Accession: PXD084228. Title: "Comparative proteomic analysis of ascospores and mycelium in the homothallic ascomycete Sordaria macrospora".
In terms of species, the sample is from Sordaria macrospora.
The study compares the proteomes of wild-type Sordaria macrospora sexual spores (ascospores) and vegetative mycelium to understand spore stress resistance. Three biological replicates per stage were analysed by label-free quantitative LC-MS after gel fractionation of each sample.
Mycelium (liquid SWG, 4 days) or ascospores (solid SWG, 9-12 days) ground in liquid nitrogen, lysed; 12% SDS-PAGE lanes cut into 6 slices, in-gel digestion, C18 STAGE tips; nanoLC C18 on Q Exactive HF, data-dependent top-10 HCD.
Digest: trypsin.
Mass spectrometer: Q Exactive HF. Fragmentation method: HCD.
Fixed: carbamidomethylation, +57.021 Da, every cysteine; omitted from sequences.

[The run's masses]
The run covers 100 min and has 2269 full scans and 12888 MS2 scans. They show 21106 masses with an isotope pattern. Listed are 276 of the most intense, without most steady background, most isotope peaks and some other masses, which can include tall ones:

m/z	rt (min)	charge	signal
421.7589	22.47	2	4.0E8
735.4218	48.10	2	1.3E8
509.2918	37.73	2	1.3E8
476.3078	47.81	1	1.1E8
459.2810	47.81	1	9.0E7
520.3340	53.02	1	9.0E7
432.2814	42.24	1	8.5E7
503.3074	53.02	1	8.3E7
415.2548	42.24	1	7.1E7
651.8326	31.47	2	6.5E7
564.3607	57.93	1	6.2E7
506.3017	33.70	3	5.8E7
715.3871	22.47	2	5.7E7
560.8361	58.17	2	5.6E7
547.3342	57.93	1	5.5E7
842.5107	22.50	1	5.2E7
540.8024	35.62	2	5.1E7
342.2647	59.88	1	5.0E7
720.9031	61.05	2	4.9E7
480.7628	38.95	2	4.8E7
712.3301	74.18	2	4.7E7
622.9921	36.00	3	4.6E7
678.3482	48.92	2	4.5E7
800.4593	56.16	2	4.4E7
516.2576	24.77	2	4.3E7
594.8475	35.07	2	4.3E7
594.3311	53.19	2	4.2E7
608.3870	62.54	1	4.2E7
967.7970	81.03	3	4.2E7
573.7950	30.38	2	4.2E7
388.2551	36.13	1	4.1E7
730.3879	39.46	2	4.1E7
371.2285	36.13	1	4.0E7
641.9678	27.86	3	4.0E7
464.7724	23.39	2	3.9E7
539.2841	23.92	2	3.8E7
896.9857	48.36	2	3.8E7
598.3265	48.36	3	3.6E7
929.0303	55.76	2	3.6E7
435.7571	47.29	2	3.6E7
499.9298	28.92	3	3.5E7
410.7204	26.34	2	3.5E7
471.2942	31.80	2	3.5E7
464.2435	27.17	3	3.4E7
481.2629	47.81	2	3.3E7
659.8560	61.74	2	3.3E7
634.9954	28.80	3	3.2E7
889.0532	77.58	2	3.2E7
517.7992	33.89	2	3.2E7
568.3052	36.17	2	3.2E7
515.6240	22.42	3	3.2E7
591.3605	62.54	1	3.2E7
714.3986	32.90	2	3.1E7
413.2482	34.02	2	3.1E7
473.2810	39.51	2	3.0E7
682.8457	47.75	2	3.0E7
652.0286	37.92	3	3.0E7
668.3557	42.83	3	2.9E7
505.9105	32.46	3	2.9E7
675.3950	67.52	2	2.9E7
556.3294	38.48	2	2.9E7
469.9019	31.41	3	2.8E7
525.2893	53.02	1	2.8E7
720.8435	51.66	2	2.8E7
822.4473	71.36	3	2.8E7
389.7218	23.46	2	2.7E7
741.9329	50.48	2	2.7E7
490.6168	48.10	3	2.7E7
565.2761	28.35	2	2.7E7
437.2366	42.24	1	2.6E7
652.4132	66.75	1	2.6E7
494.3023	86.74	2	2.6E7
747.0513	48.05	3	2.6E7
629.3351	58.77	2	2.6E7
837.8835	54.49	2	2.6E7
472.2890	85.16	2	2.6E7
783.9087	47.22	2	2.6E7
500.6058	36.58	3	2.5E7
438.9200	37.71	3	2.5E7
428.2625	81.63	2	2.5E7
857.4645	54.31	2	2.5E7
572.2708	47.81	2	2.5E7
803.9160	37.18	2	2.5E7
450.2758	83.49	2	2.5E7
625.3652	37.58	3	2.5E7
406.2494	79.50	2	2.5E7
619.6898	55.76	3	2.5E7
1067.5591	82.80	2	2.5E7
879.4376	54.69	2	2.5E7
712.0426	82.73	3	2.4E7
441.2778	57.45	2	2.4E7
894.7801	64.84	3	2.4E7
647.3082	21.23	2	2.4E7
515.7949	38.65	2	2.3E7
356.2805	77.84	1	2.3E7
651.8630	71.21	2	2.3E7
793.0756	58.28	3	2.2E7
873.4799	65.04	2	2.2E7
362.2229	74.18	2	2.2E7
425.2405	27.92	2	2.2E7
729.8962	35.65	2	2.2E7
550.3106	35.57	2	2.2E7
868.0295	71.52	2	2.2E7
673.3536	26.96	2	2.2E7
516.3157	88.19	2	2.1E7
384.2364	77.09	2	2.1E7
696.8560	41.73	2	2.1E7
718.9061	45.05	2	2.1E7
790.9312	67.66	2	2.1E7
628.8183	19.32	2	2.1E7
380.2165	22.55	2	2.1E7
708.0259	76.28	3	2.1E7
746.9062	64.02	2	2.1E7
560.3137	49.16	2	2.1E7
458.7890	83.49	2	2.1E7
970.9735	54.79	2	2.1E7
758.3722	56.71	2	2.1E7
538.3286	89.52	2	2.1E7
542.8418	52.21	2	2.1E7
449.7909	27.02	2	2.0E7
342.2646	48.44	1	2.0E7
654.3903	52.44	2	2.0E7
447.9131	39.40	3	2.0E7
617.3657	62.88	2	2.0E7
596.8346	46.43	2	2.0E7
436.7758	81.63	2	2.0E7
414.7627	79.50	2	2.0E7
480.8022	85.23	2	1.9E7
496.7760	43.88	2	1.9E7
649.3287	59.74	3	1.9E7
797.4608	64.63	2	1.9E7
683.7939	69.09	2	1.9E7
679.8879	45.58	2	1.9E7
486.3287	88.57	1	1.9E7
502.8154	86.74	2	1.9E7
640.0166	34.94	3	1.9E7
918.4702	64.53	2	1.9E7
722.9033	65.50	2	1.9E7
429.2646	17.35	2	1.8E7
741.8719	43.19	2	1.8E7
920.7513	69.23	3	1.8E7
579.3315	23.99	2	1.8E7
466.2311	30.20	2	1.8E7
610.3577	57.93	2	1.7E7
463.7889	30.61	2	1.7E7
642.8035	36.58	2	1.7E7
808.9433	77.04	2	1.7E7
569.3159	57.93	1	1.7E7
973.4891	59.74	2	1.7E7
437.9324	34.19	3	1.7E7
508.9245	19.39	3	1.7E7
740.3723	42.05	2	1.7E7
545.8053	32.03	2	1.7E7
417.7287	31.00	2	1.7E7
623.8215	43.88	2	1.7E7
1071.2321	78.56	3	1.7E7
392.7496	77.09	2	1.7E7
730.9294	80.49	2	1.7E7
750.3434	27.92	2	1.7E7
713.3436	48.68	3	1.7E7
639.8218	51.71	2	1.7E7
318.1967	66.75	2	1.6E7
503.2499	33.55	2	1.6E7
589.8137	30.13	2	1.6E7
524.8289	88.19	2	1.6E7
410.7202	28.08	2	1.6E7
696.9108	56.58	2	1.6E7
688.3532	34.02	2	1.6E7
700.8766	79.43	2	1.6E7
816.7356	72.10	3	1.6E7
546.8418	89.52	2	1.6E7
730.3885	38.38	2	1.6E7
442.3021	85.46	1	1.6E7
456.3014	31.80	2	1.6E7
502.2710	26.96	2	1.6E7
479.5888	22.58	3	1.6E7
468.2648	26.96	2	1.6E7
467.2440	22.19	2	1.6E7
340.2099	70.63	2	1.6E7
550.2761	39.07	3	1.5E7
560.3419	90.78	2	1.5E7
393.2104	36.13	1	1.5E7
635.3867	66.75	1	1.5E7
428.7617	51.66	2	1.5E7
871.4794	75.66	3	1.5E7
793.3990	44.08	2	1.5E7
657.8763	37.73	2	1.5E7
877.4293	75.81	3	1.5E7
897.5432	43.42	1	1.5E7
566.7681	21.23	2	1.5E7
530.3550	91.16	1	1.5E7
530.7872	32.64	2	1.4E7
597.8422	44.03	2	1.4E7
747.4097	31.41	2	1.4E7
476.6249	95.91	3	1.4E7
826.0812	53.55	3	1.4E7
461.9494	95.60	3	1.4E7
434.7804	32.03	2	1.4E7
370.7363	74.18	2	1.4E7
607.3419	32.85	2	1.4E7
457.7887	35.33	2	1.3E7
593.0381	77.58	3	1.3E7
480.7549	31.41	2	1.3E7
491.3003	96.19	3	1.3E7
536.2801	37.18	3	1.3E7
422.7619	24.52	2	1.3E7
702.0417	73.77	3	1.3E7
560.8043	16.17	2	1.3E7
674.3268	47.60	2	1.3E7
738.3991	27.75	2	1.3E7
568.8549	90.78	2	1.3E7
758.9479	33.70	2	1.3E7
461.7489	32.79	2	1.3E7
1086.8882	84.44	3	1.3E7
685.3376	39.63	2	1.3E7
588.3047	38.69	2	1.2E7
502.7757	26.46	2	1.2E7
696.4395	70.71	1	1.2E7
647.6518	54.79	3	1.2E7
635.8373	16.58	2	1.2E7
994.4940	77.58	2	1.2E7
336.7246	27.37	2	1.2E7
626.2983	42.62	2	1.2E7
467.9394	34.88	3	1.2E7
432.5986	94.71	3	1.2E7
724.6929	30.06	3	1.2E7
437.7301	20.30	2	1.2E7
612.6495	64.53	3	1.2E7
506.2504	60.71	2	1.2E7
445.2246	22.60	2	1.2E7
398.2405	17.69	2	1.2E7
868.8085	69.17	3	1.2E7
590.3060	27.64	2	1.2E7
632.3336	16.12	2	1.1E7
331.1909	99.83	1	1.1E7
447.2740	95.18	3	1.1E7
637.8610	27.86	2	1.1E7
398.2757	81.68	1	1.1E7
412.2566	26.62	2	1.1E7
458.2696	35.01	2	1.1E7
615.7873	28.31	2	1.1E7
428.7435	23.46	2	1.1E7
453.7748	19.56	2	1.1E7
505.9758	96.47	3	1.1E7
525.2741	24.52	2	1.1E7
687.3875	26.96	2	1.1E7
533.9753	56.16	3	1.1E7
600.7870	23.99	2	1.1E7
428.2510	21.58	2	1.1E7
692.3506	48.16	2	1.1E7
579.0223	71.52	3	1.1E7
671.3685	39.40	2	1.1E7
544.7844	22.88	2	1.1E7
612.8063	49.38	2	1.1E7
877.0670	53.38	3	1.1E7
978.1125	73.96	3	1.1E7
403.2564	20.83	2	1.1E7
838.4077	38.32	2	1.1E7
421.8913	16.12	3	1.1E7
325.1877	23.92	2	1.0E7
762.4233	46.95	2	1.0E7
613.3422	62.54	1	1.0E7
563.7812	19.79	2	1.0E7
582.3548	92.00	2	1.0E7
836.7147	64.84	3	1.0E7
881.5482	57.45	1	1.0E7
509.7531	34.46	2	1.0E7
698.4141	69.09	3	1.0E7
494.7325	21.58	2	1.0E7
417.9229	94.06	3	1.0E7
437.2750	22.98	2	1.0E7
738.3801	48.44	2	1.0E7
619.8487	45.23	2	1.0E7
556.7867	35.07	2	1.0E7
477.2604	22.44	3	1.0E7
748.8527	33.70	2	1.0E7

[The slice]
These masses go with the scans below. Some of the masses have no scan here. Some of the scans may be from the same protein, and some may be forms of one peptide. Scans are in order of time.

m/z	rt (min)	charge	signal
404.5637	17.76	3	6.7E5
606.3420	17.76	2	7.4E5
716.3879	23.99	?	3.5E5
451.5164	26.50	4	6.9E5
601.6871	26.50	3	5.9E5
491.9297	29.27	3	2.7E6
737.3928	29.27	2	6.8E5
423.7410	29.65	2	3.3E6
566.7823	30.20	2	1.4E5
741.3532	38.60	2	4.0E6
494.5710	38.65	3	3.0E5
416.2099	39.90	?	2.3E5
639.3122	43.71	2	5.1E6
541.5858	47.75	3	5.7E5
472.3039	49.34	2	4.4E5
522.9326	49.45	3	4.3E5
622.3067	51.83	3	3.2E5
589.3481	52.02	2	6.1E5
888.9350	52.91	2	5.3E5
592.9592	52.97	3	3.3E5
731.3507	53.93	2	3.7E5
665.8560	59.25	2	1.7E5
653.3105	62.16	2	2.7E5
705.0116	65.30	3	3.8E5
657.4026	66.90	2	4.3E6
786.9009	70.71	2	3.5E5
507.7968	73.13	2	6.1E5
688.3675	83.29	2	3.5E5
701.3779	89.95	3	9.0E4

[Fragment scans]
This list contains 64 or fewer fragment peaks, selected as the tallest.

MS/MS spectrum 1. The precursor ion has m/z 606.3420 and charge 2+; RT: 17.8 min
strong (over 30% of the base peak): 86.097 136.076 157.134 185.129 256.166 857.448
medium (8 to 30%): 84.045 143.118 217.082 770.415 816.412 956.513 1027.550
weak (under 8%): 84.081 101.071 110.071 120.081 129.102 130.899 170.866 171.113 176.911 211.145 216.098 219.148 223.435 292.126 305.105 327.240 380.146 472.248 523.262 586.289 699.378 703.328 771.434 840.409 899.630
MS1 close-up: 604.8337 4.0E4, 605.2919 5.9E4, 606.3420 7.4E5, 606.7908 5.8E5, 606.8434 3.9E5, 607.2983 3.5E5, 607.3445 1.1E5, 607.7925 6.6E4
Explained peaks: 472.248 -> y(4), 586.289 -> y(5) +N, 699.378 -> y(6) +L, 770.415 -> y(7) +A, 857.448 -> y(8) +S, 956.513 -> y(9) +V, 1027.550 -> y(10) +A, 185.129 -> b(2) +AI, 256.166 -> b(3) +A, 129.102 -> y(1)-H2O, 840.409 -> y(8)-NH3, 157.134 -> a(2), 143.118 -> internal AV-CO, 171.113 -> internal AV, 84.081 -> K-NH3 immonium, 86.097 -> L/I immonium, 110.071 -> H immonium
Putative IDs: {"AIAVSALNHTSK": 0.99}
From: Citrate synthase (SMACR_05990, A0A8S8ZT26)

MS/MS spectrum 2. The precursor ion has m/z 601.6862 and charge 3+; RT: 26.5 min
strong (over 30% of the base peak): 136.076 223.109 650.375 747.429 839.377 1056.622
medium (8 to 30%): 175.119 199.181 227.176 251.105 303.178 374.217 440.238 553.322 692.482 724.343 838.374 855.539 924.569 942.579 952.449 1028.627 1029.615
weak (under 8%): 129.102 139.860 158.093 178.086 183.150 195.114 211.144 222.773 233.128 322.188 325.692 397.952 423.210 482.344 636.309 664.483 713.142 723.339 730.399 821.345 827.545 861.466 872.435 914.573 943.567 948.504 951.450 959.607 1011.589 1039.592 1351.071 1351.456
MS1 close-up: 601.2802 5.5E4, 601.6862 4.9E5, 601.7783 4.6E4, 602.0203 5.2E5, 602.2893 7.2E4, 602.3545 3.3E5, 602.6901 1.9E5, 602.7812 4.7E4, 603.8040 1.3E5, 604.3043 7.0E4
Explained peaks: 175.119 -> y(1) +R, 303.178 -> y(3) +GA, 440.238 -> y(4) +H, 553.322 -> y(5) +I, 650.375 -> y(6) +P, 325.692 -> y(6)++, 747.429 -> y(7) +P, 374.217 -> y(7)++, 861.466 -> y(8) +N, 948.504 -> y(9) +S, 227.176 -> b(2) +IL, 482.344 -> b(4) +VR, 692.482 -> b(6) +PL, 855.539 -> b(7) +Y, 942.579 -> b(8) +S, 1056.622 -> b(9) +N, 158.093 -> y(1)-NH3, 423.210 -> y(4)-NH3, 730.399 -> y(7)-NH3, 924.569 -> b(8)-H2O, 1039.592 -> b(9)-NH3, 199.181 -> a(2), 1028.627 -> a(9), 183.150 -> internal PL-CO, 195.114 -> internal PP, 211.144 -> internal PL, 223.109 -> internal YS-CO, 251.105 -> internal YS, 136.076 -> Y immonium
Putative IDs: {"ILVRPLYSNPPIHGAR": 0.99}
From: Aspartate aminotransferase (SMACR_08142, A0A8S8ZH96)

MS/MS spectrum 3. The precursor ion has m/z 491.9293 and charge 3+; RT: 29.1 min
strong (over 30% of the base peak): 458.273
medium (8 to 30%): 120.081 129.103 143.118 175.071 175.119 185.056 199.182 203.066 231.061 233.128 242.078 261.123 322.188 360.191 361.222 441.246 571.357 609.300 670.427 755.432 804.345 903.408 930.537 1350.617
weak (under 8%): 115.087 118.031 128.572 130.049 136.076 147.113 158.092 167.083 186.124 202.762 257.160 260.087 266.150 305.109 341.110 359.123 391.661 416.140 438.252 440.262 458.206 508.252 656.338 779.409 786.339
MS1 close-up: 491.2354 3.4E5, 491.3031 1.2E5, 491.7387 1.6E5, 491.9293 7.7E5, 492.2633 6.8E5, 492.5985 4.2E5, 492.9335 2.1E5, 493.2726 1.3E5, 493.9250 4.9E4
Explained peaks: 175.119 -> y(1) +R, 361.222 -> y(3) +SV, 458.273 -> y(4) +P, 571.357 -> y(5) +L, 670.427 -> y(6) +V, 930.537 -> y(8) +PY, 231.061 -> b(2) +DD, 359.123 -> b(3) +Q, 416.140 -> b(4) +G, 804.345 -> b(7) +KPY, 903.408 -> b(8) +V, 158.092 -> y(1)-NH3, 257.160 -> y(2)-NH3, 440.262 -> y(4)-H2O, 441.246 -> y(4)-NH3, 341.110 -> b(3)-H2O, 786.339 -> b(7)-H2O, 203.066 -> a(2), 186.124 -> internal GK, 233.128 -> internal PY-CO, 261.123 -> internal PY, 360.191 -> internal PYV, 136.076 -> Y immonium
Putative IDs: {"DDQGKPYVLPSVR": 0.99}
From: Aspartate aminotransferase (SMACR_08142, A0A8S8ZH96)
Probably mixed in: DSGITADFR, 2+, precursor 491.24. Ions: 260.087 -> b(3), 322.188 -> y(2), 508.252 -> y(4), 609.300 -> y(5), 779.409 -> y(7)

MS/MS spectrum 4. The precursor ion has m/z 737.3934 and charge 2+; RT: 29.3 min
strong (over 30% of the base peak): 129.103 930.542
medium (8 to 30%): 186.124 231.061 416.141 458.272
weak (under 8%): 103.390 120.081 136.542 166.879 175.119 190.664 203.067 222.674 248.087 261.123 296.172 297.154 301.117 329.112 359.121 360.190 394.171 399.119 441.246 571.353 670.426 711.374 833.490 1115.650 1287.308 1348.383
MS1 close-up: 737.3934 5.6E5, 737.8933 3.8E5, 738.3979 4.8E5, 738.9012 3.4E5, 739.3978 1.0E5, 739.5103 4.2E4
Same neutral mass as scan 3, in a different charge state and at about the same time. Shared peaks include scan 3's b(2), b(3), b(4), y(1), y(4), y(5), y(6) and y(8).
Explained peaks: 175.119 -> y(1) +R, 458.272 -> y(4) +PSV, 571.353 -> y(5) +L, 670.426 -> y(6) +V, 833.490 -> y(7) +Y, 930.542 -> y(8) +P, 1115.650 -> y(10) +GK, 231.061 -> b(2) +DD, 359.121 -> b(3) +Q, 416.141 -> b(4) +G, 441.246 -> y(4)-NH3, 399.119 -> b(4)-NH3, 394.171 -> b(7)-NH3++, 203.067 -> a(2), 186.124 -> internal GK, 261.123 -> internal PY, 301.117 -> internal DQG, 360.190 -> internal PYV
Putative IDs: {"DDQGKPYVLPSVR": 0.99}
From: Aspartate aminotransferase (SMACR_08142, A0A8S8ZH96)

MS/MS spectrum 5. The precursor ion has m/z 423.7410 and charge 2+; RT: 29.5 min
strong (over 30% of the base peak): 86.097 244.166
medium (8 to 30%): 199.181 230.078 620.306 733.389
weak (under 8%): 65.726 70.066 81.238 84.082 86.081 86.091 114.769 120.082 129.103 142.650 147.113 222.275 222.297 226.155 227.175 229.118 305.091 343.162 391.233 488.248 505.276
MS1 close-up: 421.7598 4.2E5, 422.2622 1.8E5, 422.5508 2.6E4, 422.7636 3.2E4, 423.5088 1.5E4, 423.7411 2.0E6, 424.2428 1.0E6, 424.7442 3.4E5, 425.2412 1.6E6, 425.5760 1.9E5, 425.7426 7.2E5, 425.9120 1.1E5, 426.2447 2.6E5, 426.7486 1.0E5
Explained peaks: 147.113 -> y(1) +K, 244.166 -> y(2) +P, 391.233 -> y(3) +F, 505.276 -> y(4) +N, 620.306 -> y(5) +D, 733.389 -> y(6) +L, 227.175 -> b(2) +LL, 129.103 -> y(1)-H2O, 226.155 -> y(2)-H2O, 488.248 -> y(4)-NH3, 199.181 -> a(2), 229.118 -> internal LD, 230.078 -> internal DN, 343.162 -> internal LDN, 70.066 -> P immonium, 84.082 -> K-NH3 immonium, 86.097 -> L/I immonium, 120.082 -> F immonium
Putative IDs: {"LLDNFPK": 0.99}
From: Citrate synthase (SMACR_05990, A0A8S8ZT26)

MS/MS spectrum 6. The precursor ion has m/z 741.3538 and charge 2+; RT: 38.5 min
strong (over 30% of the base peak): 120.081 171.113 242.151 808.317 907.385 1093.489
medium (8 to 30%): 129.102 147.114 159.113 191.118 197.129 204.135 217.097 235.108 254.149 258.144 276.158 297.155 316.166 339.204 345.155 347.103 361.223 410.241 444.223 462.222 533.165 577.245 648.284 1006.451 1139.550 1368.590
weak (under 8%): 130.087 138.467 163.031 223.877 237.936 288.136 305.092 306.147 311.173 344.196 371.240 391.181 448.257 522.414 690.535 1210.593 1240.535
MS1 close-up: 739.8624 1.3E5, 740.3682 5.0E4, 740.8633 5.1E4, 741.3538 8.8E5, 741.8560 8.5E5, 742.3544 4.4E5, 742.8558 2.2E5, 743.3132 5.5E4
Explained peaks: 147.114 -> y(1) +K, 276.158 -> y(2) +E, 391.181 -> y(3) +D, 462.222 -> y(4) +A, 577.245 -> y(5) +D, 648.284 -> y(6) +A, 808.317 -> y(7) +C, 907.385 -> y(8) +V, 1006.451 -> y(9) +V, 1093.489 -> y(10) +S, 1240.535 -> y(11) +F, 1368.590 -> y(13) +GA, 171.113 -> b(2) +IG, 242.151 -> b(3) +A, 129.102 -> y(1)-H2O, 130.087 -> y(1)-NH3, 258.144 -> y(2)-H2O, 217.097 -> internal FS-H2O, 235.108 -> internal FS, 288.136 -> internal AFS-H2O, 306.147 -> internal AFS, 347.103 -> internal CAD, 120.081 -> F immonium
Putative IDs: {"IGAFSVVCADADEK": 0.99}
From: Aspartate aminotransferase (SMACR_08142, A0A8S8ZH96)

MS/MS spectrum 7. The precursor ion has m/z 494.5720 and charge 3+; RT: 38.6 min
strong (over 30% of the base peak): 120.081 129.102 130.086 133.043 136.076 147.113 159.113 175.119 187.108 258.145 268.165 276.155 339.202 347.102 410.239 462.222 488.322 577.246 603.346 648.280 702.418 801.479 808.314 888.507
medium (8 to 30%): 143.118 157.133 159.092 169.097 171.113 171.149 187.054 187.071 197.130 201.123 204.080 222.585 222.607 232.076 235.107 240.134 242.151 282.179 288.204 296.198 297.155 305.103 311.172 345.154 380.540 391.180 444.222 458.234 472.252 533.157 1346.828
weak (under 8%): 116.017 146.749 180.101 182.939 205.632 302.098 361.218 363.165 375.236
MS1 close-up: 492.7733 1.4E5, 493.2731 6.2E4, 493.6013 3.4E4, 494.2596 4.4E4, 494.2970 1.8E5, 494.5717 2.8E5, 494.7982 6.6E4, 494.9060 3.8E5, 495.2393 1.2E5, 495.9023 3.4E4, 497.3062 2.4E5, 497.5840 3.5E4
The same neutral mass as scan 6, in a different charge state and at about the same time. Recurring here: that scan's b(3), y(1), y(2), y(3), y(4), y(5), y(6) and y(7).
Explained peaks: 147.113 -> y(1) +K, 276.155 -> y(2) +E, 391.180 -> y(3) +D, 462.222 -> y(4) +A, 577.246 -> y(5) +D, 648.280 -> y(6) +A, 808.314 -> y(7) +C, 171.113 -> b(2) +IG, 242.151 -> b(3) +A, 129.102 -> y(1)-H2O, 130.086 -> y(1)-NH3, 258.145 -> y(2)-H2O, 222.607 -> y(4)-H2O++, 458.234 -> b(5)-H2O, 143.118 -> a(2), 302.098 -> internal DAD, 347.102 -> internal CAD, 363.165 -> internal GAFS, 120.081 -> F immonium, 133.043 -> C(cam) immonium
Putative IDs: {"IGAFSVVCADADEK": 0.99}
From: Aspartate aminotransferase (SMACR_08142, A0A8S8ZH96)

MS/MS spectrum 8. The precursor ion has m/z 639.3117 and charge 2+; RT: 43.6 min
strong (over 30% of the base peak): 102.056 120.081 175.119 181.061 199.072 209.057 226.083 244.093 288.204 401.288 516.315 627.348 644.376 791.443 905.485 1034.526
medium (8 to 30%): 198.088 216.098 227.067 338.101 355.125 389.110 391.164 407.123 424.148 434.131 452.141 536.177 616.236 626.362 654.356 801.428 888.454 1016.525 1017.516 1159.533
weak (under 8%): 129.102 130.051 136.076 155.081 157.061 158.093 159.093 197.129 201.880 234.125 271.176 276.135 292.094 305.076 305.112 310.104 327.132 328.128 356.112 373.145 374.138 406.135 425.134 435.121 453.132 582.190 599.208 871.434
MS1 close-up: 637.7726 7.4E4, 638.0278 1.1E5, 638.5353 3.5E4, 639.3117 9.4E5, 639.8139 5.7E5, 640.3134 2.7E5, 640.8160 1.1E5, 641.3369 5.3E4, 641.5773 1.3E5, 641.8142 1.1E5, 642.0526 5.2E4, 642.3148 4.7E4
Explained peaks: 175.119 -> y(1) +R, 288.204 -> y(2) +L, 401.288 -> y(3) +L, 516.315 -> y(4) +D, 644.376 -> y(5) +Q, 791.443 -> y(6) +F, 905.485 -> y(7) +N, 1034.526 -> y(8) +E, 244.093 -> b(2) +EN, 158.093 -> y(1)-NH3, 271.176 -> y(2)-NH3, 626.362 -> y(5)-H2O, 627.348 -> y(5)-NH3, 888.454 -> y(7)-NH3, 1016.525 -> y(8)-H2O, 226.083 -> b(2)-H2O, 227.067 -> b(2)-NH3, 355.125 -> b(3)-H2O, 356.112 -> b(3)-NH3, 616.236 -> b(5)-H2O, 102.056 -> a(1), 216.098 -> a(2), 276.135 -> internal FQ, 391.164 -> internal ENF, 120.081 -> F immonium
Putative IDs: {"ENENFQDLLR": 0.99}
From: Citrate synthase (SMACR_05990, A0A8S8ZT26)

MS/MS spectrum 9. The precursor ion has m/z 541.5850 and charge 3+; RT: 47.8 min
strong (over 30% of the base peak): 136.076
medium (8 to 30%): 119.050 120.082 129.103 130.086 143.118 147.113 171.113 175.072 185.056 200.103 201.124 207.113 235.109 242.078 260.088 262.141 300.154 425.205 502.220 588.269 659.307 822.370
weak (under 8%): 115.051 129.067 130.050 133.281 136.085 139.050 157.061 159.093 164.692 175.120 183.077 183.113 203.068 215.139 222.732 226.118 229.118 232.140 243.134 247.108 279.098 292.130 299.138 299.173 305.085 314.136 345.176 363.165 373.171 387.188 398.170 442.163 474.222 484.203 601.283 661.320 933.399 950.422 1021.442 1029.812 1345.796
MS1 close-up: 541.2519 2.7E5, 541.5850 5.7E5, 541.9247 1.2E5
Explained peaks: 147.113 -> y(1) +K, 262.141 -> y(2) +D, 425.205 -> y(3) +Y, 588.269 -> y(4) +Y, 659.307 -> y(5) +A, 822.370 -> y(6) +Y, 950.422 -> y(7) +Q, 203.068 -> b(2) +DS, 260.088 -> b(3) +G, 373.171 -> b(4) +L, 502.220 -> b(5) +E, 601.283 -> b(6) +V, 129.103 -> y(1)-H2O, 130.086 -> y(1)-NH3, 933.399 -> y(7)-NH3, 185.056 -> b(2)-H2O, 242.078 -> b(3)-H2O, 484.203 -> b(5)-H2O, 175.072 -> a(2), 345.176 -> a(4), 474.222 -> a(5), 143.118 -> internal GL-CO, 171.113 -> internal GL, 200.103 -> internal AQ, 201.124 -> internal EV-CO, 207.113 -> internal YA-CO, 215.139 -> internal LE-CO, 229.118 -> internal EV, 235.109 -> internal YA, 243.134 -> internal LE, 279.098 -> internal YD, 292.130 -> internal QY, 299.173 -> internal VAQ, 300.154 -> internal GLE, 363.165 -> internal AQY, 387.188 -> internal SGLE, 398.170 -> internal YAY, 442.163 -> internal YYD, 136.076 -> Y immonium
Putative IDs: {"DSGLEVAQYAYYDK selected as M+1": 0.99}
From: Aspartate aminotransferase (SMACR_08142, A0A8S8ZH96)

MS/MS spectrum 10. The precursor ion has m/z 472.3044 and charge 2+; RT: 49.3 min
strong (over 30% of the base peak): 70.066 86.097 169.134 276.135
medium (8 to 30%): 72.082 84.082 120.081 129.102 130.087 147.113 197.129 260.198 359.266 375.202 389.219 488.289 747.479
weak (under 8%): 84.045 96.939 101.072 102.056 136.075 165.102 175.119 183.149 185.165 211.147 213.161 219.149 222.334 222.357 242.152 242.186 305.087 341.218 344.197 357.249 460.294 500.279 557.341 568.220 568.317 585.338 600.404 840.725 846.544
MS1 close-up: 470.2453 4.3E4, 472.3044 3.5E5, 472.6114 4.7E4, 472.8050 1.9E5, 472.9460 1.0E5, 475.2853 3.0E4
Explained peaks: 147.113 -> y(1) +K, 260.198 -> y(2) +L, 359.266 -> y(3) +V, 600.404 -> y(5) +QL, 747.479 -> y(6) +F, 846.544 -> y(7) +V, 197.129 -> b(2) +PV, 344.197 -> b(3) +F, 585.338 -> b(5) +QL, 129.102 -> y(1)-H2O, 130.087 -> y(1)-NH3, 242.186 -> y(2)-H2O, 568.317 -> b(5)-NH3, 169.134 -> a(2), 185.165 -> internal LV-CO, 213.161 -> internal LV, 242.152 -> internal QL, 276.135 -> internal FQ, 341.218 -> internal QLV, 375.202 -> internal VFQ, 389.219 -> internal FQL, 488.289 -> internal VFQL, 70.066 -> P immonium, 72.082 -> V immonium, 84.045 -> Q-NH3 immonium, 84.082 -> K-NH3 immonium, 86.097 -> L/I immonium, 101.072 -> Q immonium, 120.081 -> F immonium
Putative IDs: {"PVFQLVLK": 0.99}
From: Citrate synthase (SMACR_05990, A0A8S8ZT26)

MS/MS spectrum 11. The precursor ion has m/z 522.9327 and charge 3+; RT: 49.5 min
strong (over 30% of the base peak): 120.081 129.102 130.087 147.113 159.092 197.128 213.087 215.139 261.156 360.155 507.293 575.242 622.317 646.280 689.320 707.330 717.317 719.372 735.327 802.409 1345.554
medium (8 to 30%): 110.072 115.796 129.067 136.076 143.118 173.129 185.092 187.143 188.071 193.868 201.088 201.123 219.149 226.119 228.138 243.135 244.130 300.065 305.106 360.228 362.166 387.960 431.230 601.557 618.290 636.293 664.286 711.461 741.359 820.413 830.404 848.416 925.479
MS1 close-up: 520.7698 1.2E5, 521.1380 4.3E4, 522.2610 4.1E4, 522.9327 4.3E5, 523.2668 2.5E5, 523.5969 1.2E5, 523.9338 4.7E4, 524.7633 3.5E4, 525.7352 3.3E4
Explained peaks: 147.113 -> y(1) +K, 261.156 -> y(2) +N, 360.228 -> y(3) +V, 507.293 -> y(4) +F, 622.317 -> y(5) +D, 719.372 -> y(6) +P, 243.135 -> b(2) +EL, 664.286 -> b(6), 735.327 -> b(7) +A, 848.416 -> b(8) +L, 129.102 -> y(1)-H2O, 130.087 -> y(1)-NH3, 244.130 -> y(2)-NH3, 575.242 -> b(5)-H2O, 646.280 -> b(6)-H2O, 717.317 -> b(7)-H2O, 830.404 -> b(8)-H2O, 215.139 -> a(2), 636.293 -> a(6), 707.330 -> a(7), 820.413 -> a(8), 185.092 -> internal PD-CO, 213.087 -> internal PD, 360.155 -> internal PDF, 120.081 -> F immonium
Putative IDs: {"ELAEQAALPDFVNK + a sodium ion in place of a proton (+21.982 Da) (site open)": 0.90}
From: Citrate synthase (SMACR_05990, A0A8S8ZT26)

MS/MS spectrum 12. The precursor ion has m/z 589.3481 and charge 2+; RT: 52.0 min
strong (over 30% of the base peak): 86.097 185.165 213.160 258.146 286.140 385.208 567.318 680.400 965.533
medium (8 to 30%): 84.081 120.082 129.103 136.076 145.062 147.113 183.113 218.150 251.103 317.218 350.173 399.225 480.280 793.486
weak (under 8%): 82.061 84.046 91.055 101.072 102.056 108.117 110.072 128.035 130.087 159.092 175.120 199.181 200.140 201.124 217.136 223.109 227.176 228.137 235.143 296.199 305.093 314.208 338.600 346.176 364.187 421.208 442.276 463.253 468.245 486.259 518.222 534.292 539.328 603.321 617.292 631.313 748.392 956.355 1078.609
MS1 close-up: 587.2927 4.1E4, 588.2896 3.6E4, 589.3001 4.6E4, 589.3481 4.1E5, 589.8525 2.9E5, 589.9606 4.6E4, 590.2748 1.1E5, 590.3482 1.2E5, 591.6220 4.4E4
Explained peaks: none made
Putative IDs: not identified

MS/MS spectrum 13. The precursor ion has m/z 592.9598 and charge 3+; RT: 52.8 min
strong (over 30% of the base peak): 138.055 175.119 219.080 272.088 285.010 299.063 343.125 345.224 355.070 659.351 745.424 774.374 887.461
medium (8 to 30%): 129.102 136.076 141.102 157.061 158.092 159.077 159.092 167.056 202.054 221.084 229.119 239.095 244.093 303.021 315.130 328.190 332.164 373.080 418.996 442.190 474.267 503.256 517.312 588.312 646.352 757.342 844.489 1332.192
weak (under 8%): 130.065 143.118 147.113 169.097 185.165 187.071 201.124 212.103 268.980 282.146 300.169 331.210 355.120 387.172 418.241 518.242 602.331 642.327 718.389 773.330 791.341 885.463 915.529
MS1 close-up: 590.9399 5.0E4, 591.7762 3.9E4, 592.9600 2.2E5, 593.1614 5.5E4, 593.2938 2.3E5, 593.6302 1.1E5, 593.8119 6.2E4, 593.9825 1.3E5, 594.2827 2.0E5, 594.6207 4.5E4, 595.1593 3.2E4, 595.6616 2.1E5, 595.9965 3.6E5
Explained peaks: 175.119 -> y(1) +R, 345.224 -> y(3) +GI, 474.267 -> y(4) +E, 588.312 -> y(5) +N, 659.351 -> y(6) +A, 774.374 -> y(7) +D, 887.461 -> y(8) +L, 219.080 -> b(2) +AM(ox), 332.164 -> b(3) +I, 518.242 -> b(4) +W, 791.341 -> b(7) +EGS, 158.092 -> y(1)-NH3, 642.327 -> y(6)-NH3, 757.342 -> y(7)-NH3, 773.330 -> b(7)-H2O, 315.130 -> internal ANE, 159.092 -> W immonium
Putative IDs: {"AM(ox)IWEGSVLDANEGIR": 0.99}
From: Citrate synthase (SMACR_05990, A0A8S8ZT26)

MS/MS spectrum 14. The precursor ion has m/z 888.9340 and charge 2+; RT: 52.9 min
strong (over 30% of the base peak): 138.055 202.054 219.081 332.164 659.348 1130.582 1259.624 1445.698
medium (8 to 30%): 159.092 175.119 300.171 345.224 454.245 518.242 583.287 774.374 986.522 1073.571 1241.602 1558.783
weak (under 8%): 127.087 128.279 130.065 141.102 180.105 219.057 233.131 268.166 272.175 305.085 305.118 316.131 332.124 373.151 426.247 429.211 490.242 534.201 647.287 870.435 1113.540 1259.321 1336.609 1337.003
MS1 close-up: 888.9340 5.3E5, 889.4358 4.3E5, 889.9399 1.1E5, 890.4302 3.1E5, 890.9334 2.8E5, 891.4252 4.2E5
The same neutral mass as scan 13, in a different charge state and at about the same time. Recurring here: that scan's b(2), b(3), b(4), y(1), y(3), y(6) and y(7).
Explained peaks: 175.119 -> y(1) +R, 345.224 -> y(3) +GI, 659.348 -> y(6) +ANE, 774.374 -> y(7) +D, 986.522 -> y(9) +VL, 1130.582 -> y(11) +GS, 1259.624 -> y(12) +E, 1445.698 -> y(13) +W, 1558.783 -> y(14) +I, 219.081 -> b(2) +AM(ox), 332.164 -> b(3) +I, 518.242 -> b(4) +W, 647.287 -> b(5) +E, 870.435 -> y(8)-NH3, 1241.602 -> y(12)-H2O, 268.166 -> b(3)-CH4SO, 454.245 -> b(4)-CH4SO, 583.287 -> b(5)-CH4SO, 272.175 -> internal IW-CO, 300.171 -> internal IW, 316.131 -> internal WE, 373.151 -> internal WEG, 429.211 -> internal IWE, 159.092 -> W immonium
Putative IDs: {"AM(ox)IWEGSVLDANEGIR": 0.99}
From: Citrate synthase (SMACR_05990, A0A8S8ZT26)

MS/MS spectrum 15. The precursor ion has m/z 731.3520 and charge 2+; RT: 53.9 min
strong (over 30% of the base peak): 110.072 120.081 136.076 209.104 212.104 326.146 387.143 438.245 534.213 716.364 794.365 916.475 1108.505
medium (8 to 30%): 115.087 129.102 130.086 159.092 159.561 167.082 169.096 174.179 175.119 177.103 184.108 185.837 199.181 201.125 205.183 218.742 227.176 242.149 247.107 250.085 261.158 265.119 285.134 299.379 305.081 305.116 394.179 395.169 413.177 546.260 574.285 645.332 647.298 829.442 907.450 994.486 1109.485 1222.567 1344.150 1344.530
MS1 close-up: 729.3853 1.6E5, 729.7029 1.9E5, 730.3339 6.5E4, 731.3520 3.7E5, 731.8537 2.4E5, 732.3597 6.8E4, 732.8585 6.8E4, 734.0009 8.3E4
Explained peaks: 250.085 -> y(2) +AC, 387.143 -> y(3) +H, 534.213 -> y(4) +F, 647.298 -> y(5) +L, 794.365 -> y(6) +F, 907.450 -> y(7) +I, 994.486 -> y(8) +S, 1222.567 -> y(10) +NN, 115.087 -> a(2), 169.096 -> internal AP, 184.108 -> internal PN-CO, 201.125 -> internal SI, 209.104 -> internal HA, 212.104 -> internal PN, 261.158 -> internal IF, 285.134 -> internal FH, 326.146 -> internal PNN, 413.177 -> internal PNNS, 110.072 -> H immonium, 120.081 -> F immonium
Putative IDs: {"AAPNNSIFLFHAC": 0.99}
From: Aspartate aminotransferase (SMACR_08142, A0A8S8ZH96)

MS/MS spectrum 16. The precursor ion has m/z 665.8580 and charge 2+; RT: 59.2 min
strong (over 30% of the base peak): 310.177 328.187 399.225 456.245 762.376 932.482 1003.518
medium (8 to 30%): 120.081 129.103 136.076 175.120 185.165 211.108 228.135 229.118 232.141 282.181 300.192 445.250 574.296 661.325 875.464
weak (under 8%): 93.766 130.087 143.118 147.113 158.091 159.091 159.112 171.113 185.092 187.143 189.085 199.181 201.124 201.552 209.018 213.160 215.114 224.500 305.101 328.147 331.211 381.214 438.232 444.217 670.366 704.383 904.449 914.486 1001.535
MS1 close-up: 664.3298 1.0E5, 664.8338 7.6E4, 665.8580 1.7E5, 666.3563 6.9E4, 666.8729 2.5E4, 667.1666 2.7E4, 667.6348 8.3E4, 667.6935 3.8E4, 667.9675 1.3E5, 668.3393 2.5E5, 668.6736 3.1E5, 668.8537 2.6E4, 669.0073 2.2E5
Explained peaks: 175.120 -> y(1) +R, 232.141 -> y(2) +G, 331.211 -> y(3) +V, 445.250 -> y(4) +N, 574.296 -> y(5) +E, 661.325 -> y(6) +S, 762.376 -> y(7) +T, 875.464 -> y(8) +I, 438.232 -> y(8)++, 932.482 -> y(9) +G, 1003.518 -> y(10) +A, 229.118 -> b(2) +(fo)-IS, 328.187 -> b(3) +V, 399.225 -> b(4) +A, 456.245 -> b(5) +G, 158.091 -> y(1)-NH3, 215.114 -> y(2)-NH3, 211.108 -> b(2)-H2O, 310.177 -> b(3)-H2O, 381.214 -> b(4)-H2O, 201.124 -> a(2), 300.192 -> a(3), 143.118 -> internal VA-CO, 171.113 -> internal VA, 189.085 -> internal TS, 228.135 -> internal VAG
Putative IDs: {"(fo)-ISVAGITSENVGR": 0.90}
From: Aspartate aminotransferase (SMACR_08142, A0A8S8ZH96)

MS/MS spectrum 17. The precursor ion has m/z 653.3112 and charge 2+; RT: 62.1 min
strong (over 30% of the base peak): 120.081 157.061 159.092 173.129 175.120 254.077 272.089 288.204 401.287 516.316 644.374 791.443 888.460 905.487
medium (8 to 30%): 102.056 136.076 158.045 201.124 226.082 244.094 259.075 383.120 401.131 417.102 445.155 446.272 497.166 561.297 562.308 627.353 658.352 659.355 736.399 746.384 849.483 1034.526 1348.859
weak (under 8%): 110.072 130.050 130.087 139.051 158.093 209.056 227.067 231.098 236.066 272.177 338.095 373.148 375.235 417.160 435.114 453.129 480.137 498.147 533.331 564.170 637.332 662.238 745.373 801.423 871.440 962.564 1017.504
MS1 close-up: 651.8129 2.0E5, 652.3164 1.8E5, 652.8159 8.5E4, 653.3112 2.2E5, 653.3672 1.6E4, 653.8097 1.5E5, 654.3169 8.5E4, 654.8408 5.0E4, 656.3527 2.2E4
Against scan 8, this peptide measures about 28.00 Da heavier. Shared peaks include that scan's y(1), y(2), y(3), y(4), y(5), y(6), y(7) and y(8). Moved by the same mass: scan 8's b(2) to 272.089.
Explained peaks: 175.120 -> y(1) +R, 288.204 -> y(2) +L, 401.287 -> y(3) +L, 516.316 -> y(4) +D, 644.374 -> y(5) +Q, 791.443 -> y(6) +F, 905.487 -> y(7) +N, 1034.526 -> y(8) +E, 158.045 -> b(1) +(fo)-E, 272.089 -> b(2) +N, 401.131 -> b(3) +E, 662.238 -> b(5) +NF, 158.093 -> y(1)-NH3, 627.353 -> y(5)-NH3, 888.460 -> y(7)-NH3, 1017.504 -> y(8)-NH3, 254.077 -> b(2)-H2O, 383.120 -> b(3)-H2O, 497.166 -> b(4)-H2O, 498.147 -> b(4)-NH3, 130.050 -> a(1), 244.094 -> a(2), 102.056 -> E immonium, 120.081 -> F immonium
Putative IDs: {"(fo)-ENENFQDLLR": 0.85}
From: Citrate synthase (SMACR_05990, A0A8S8ZT26)

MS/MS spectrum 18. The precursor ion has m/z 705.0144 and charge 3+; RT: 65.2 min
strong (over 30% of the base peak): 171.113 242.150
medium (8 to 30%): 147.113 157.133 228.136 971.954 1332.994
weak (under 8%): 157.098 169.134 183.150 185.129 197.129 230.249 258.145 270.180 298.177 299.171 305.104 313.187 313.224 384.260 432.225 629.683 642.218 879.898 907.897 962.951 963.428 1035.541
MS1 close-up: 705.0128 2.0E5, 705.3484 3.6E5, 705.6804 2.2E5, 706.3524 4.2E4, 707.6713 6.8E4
Explained peaks: none made
Putative IDs: not identified

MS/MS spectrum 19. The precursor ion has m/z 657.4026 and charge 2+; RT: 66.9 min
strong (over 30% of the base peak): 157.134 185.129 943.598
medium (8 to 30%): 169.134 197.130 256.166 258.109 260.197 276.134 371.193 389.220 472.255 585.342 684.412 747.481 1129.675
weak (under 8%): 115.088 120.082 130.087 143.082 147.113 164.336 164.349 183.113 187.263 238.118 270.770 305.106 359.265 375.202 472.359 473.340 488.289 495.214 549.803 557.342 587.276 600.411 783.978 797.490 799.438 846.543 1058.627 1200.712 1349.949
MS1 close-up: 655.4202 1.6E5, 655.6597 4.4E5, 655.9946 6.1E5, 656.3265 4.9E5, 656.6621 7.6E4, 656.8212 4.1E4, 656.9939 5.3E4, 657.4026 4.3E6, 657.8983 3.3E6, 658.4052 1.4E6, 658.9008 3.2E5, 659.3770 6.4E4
Compared with scan 10, the neutral mass is about 370.20 Da heavier. Recurring here: that scan's y(1), y(2), y(3), y(5), y(6) and y(7).
Explained peaks: 147.113 -> y(1) +K, 260.197 -> y(2) +L, 359.265 -> y(3) +V, 472.359 -> y(4) +L, 600.411 -> y(5) +Q, 747.481 -> y(6) +F, 846.543 -> y(7) +V, 943.598 -> y(8) +P, 1058.627 -> y(9) +D, 1129.675 -> y(10) +A, 1200.712 -> y(11) +A, 185.129 -> b(2) +IA, 256.166 -> b(3) +A, 371.193 -> b(4) +D, 130.087 -> y(1)-NH3, 157.134 -> a(2), 115.088 -> internal AA-CO, 143.082 -> internal AA, 169.134 -> internal PV-CO, 197.130 -> internal PV, 258.109 -> internal AAD, 276.134 -> internal FQ, 375.202 -> internal VFQ, 389.220 -> internal FQL, 472.255 -> internal PVFQ, 488.289 -> internal VFQL, 585.342 -> internal PVFQL, 684.412 -> internal PVFQLV, 120.082 -> F immonium
Putative IDs: {"IAADPVFQLVLK": 0.90}
From: Citrate synthase (SMACR_05990, A0A8S8ZT26)

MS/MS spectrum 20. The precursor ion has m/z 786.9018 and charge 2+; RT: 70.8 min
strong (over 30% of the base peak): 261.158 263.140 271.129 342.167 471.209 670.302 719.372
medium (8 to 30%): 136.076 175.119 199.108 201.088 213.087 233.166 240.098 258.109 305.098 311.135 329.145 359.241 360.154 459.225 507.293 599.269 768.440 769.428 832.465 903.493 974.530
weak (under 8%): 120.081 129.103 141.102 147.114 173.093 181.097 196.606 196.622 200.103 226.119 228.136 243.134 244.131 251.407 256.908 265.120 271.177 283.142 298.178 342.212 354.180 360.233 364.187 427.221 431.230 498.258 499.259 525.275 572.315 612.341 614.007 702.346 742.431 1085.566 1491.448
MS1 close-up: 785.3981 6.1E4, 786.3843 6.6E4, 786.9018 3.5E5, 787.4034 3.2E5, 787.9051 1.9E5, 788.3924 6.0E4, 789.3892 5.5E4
Compared with scan 11, the neutral mass is about 6.01 Da heavier. Recurring here: scan 11's y(1), y(2), y(4) and y(6). Moved by the same mass: that scan's b(6) to 670.302.
Explained peaks: 147.114 -> y(1) +K, 261.158 -> y(2) +N, 507.293 -> y(4) +FV, 719.372 -> y(6) +PD, 832.465 -> y(7) +L, 903.493 -> y(8) +A, 974.530 -> y(9) +A, 271.129 -> b(2) +(fo)-EL, 342.167 -> b(3) +A, 471.209 -> b(4) +E, 599.269 -> b(5) +Q, 670.302 -> b(6) +A, 129.103 -> y(1)-H2O, 244.131 -> y(2)-NH3, 342.212 -> y(3)-H2O, 702.346 -> y(6)-NH3, 1085.566 -> y(10)-NH3, 243.134 -> a(2), 173.093 -> internal AE-CO, 200.103 -> internal QA, 201.088 -> internal AE, 213.087 -> internal PD, 240.098 -> internal EQ-H2O, 258.109 -> internal EQ, 311.135 -> internal AEQ-H2O, 329.145 -> internal AEQ, 360.154 -> internal PDF, 459.225 -> internal PDFV, 120.081 -> F immonium
Putative IDs: {"(fo)-ELAEQAALPDFVNK": 0.90}
From: Citrate synthase (SMACR_05990, A0A8S8ZT26)

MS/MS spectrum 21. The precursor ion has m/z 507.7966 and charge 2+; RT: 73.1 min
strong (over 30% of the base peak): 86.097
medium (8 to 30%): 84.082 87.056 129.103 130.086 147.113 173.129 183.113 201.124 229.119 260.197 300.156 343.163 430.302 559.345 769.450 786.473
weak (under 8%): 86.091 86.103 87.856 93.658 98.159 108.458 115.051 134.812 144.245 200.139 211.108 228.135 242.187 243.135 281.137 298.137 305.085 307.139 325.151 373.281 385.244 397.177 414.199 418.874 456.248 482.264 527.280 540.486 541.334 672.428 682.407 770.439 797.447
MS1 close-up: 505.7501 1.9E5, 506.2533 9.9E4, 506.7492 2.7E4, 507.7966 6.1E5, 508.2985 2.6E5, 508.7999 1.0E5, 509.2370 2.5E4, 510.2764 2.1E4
Explained peaks: 147.113 -> y(1) +K, 260.197 -> y(2) +L, 373.281 -> y(3) +I, 430.302 -> y(4) +G, 559.345 -> y(5) +E, 672.428 -> y(6) +L, 786.473 -> y(7) +N, 229.119 -> b(2) +(fo)-SI, 343.163 -> b(3) +N, 456.248 -> b(4) +L, 129.103 -> y(1)-H2O, 130.086 -> y(1)-NH3, 242.187 -> y(2)-H2O, 541.334 -> y(5)-H2O, 769.450 -> y(7)-NH3, 211.108 -> b(2)-H2O, 325.151 -> b(3)-H2O, 201.124 -> a(2), 200.139 -> internal IN-CO, 228.135 -> internal IN, 243.135 -> internal LE, 300.156 -> internal LEG, 414.199 -> internal NLEG, 84.082 -> K-NH3 immonium, 86.097 -> L/I immonium, 87.056 -> N immonium
Putative IDs: {"(fo)-SINLEGILK": 0.75, "S(fo)INLEGILK": 0.10}
From: Citrate synthase (SMACR_05990, A0A8S8ZT26)

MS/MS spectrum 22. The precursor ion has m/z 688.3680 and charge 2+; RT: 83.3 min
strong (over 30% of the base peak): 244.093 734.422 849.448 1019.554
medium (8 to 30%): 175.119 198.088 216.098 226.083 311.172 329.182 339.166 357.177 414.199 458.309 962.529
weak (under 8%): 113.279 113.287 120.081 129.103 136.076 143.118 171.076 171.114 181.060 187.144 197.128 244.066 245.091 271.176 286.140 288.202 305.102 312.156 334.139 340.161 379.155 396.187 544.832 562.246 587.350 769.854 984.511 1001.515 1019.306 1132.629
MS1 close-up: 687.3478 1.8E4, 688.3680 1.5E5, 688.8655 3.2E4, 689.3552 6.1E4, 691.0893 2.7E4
Explained peaks: 175.119 -> y(1) +R, 288.202 -> y(2) +I, 458.309 -> y(4) +GL, 587.350 -> y(5) +E, 734.422 -> y(6) +F, 849.448 -> y(7) +D, 962.529 -> y(8) +L, 1019.554 -> y(9) +G, 1132.629 -> y(10) +I, 244.093 -> b(2) +(fo)-NT, 357.177 -> b(3) +I, 414.199 -> b(4) +G, 271.176 -> y(2)-NH3, 226.083 -> b(2)-H2O, 339.166 -> b(3)-H2O, 396.187 -> b(4)-H2O, 216.098 -> a(2), 329.182 -> a(3), 143.118 -> internal IG-CO, 171.114 -> internal IG, 286.140 -> internal GLD, 334.139 -> internal FEG, 120.081 -> F immonium
Putative IDs: {"(fo)-NTIGLDFEGLIR": 0.85}
From: Aspartate aminotransferase (SMACR_08142, A0A8S8ZH96)

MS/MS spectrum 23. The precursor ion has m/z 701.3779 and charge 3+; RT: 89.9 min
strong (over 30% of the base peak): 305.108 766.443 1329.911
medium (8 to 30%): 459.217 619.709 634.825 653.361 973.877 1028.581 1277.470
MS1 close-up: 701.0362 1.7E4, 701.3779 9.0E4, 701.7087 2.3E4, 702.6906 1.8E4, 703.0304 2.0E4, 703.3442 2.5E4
Explained peaks: 653.361 -> y(5), 766.443 -> y(6) +L, 1028.581 -> y(8) +YV
Putative IDs: {"GNPFVETTLNYVLTYITR selected as M+1": 0.55}
From: Phosphomevalonate kinase (SMACR_03756, A0A8S8ZFP9), if the peptide is right

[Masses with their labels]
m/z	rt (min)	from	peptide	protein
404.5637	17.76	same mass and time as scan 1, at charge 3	AIAVSALNHTSK	Citrate synthase (A0A8S8ZT26)
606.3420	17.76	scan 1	AIAVSALNHTSK	Citrate synthase (A0A8S8ZT26)
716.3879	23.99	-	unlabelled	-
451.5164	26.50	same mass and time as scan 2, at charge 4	ILVRPLYSNPPIHGAR	Aspartate aminotransferase (A0A8S8ZH96)
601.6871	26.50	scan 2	ILVRPLYSNPPIHGAR	Aspartate aminotransferase (A0A8S8ZH96)
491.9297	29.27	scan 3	DDQGKPYVLPSVR	Aspartate aminotransferase (A0A8S8ZH96)
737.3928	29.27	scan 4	DDQGKPYVLPSVR	Aspartate aminotransferase (A0A8S8ZH96)
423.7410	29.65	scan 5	LLDNFPK	Citrate synthase (A0A8S8ZT26)
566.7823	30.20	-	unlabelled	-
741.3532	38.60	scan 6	IGAFSVVCADADEK	Aspartate aminotransferase (A0A8S8ZH96)
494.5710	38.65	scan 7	IGAFSVVCADADEK	Aspartate aminotransferase (A0A8S8ZH96)
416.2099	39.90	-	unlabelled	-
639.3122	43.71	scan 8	ENENFQDLLR	Citrate synthase (A0A8S8ZT26)
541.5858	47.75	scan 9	DSGLEVAQYAYYDK selected as M+1	Aspartate aminotransferase (A0A8S8ZH96)
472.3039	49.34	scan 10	PVFQLVLK	Citrate synthase (A0A8S8ZT26)
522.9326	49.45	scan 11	ELAEQAALPDFVNK with a sodium ion in place of a proton (+21.982 Da) (unlocalised)	Citrate synthase (A0A8S8ZT26)
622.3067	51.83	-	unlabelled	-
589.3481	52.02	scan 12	unlabelled	-
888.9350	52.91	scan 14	AM(ox)IWEGSVLDANEGIR	Citrate synthase (A0A8S8ZT26)
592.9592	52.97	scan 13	AM(ox)IWEGSVLDANEGIR	Citrate synthase (A0A8S8ZT26)
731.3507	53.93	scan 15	AAPNNSIFLFHAC	Aspartate aminotransferase (A0A8S8ZH96)
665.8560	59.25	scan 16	(fo)-ISVAGITSENVGR	Aspartate aminotransferase (A0A8S8ZH96)
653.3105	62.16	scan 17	(fo)-ENENFQDLLR	Citrate synthase (A0A8S8ZT26)
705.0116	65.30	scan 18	unlabelled	-
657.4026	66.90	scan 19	IAADPVFQLVLK	Citrate synthase (A0A8S8ZT26)
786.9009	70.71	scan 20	(fo)-ELAEQAALPDFVNK	Citrate synthase (A0A8S8ZT26)
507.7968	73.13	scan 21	(fo)-SINLEGILK (site uncertain)	Citrate synthase (A0A8S8ZT26)
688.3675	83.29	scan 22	(fo)-NTIGLDFEGLIR	Aspartate aminotransferase (A0A8S8ZH96)
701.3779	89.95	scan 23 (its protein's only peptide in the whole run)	GNPFVETTLNYVLTYITR selected as M+1 (uncertain)	Phosphomevalonate kinase (A0A8S8ZFP9), if the peptide is right (rests on one peptide)

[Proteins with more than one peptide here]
- Scans 1, 5, 8, 10, 11, 13, 14, 17, 19, 20 and 21: 8 peptides of Citrate synthase (SMACR_05990, A0A8S8ZT26). These scans cover residues 77-92, 140-160, 169-180, 251-260, 374-385 and 457-465 of its 470 residues.
- Scans 2, 3, 4, 6, 7, 9, 15, 16 and 22: 7 peptides of Aspartate aminotransferase (SMACR_08142, A0A8S8ZH96). These scans cover residues 72-84, 172-197, 201-213, 289-302, 311-326 and 409-421 of its 431 residues.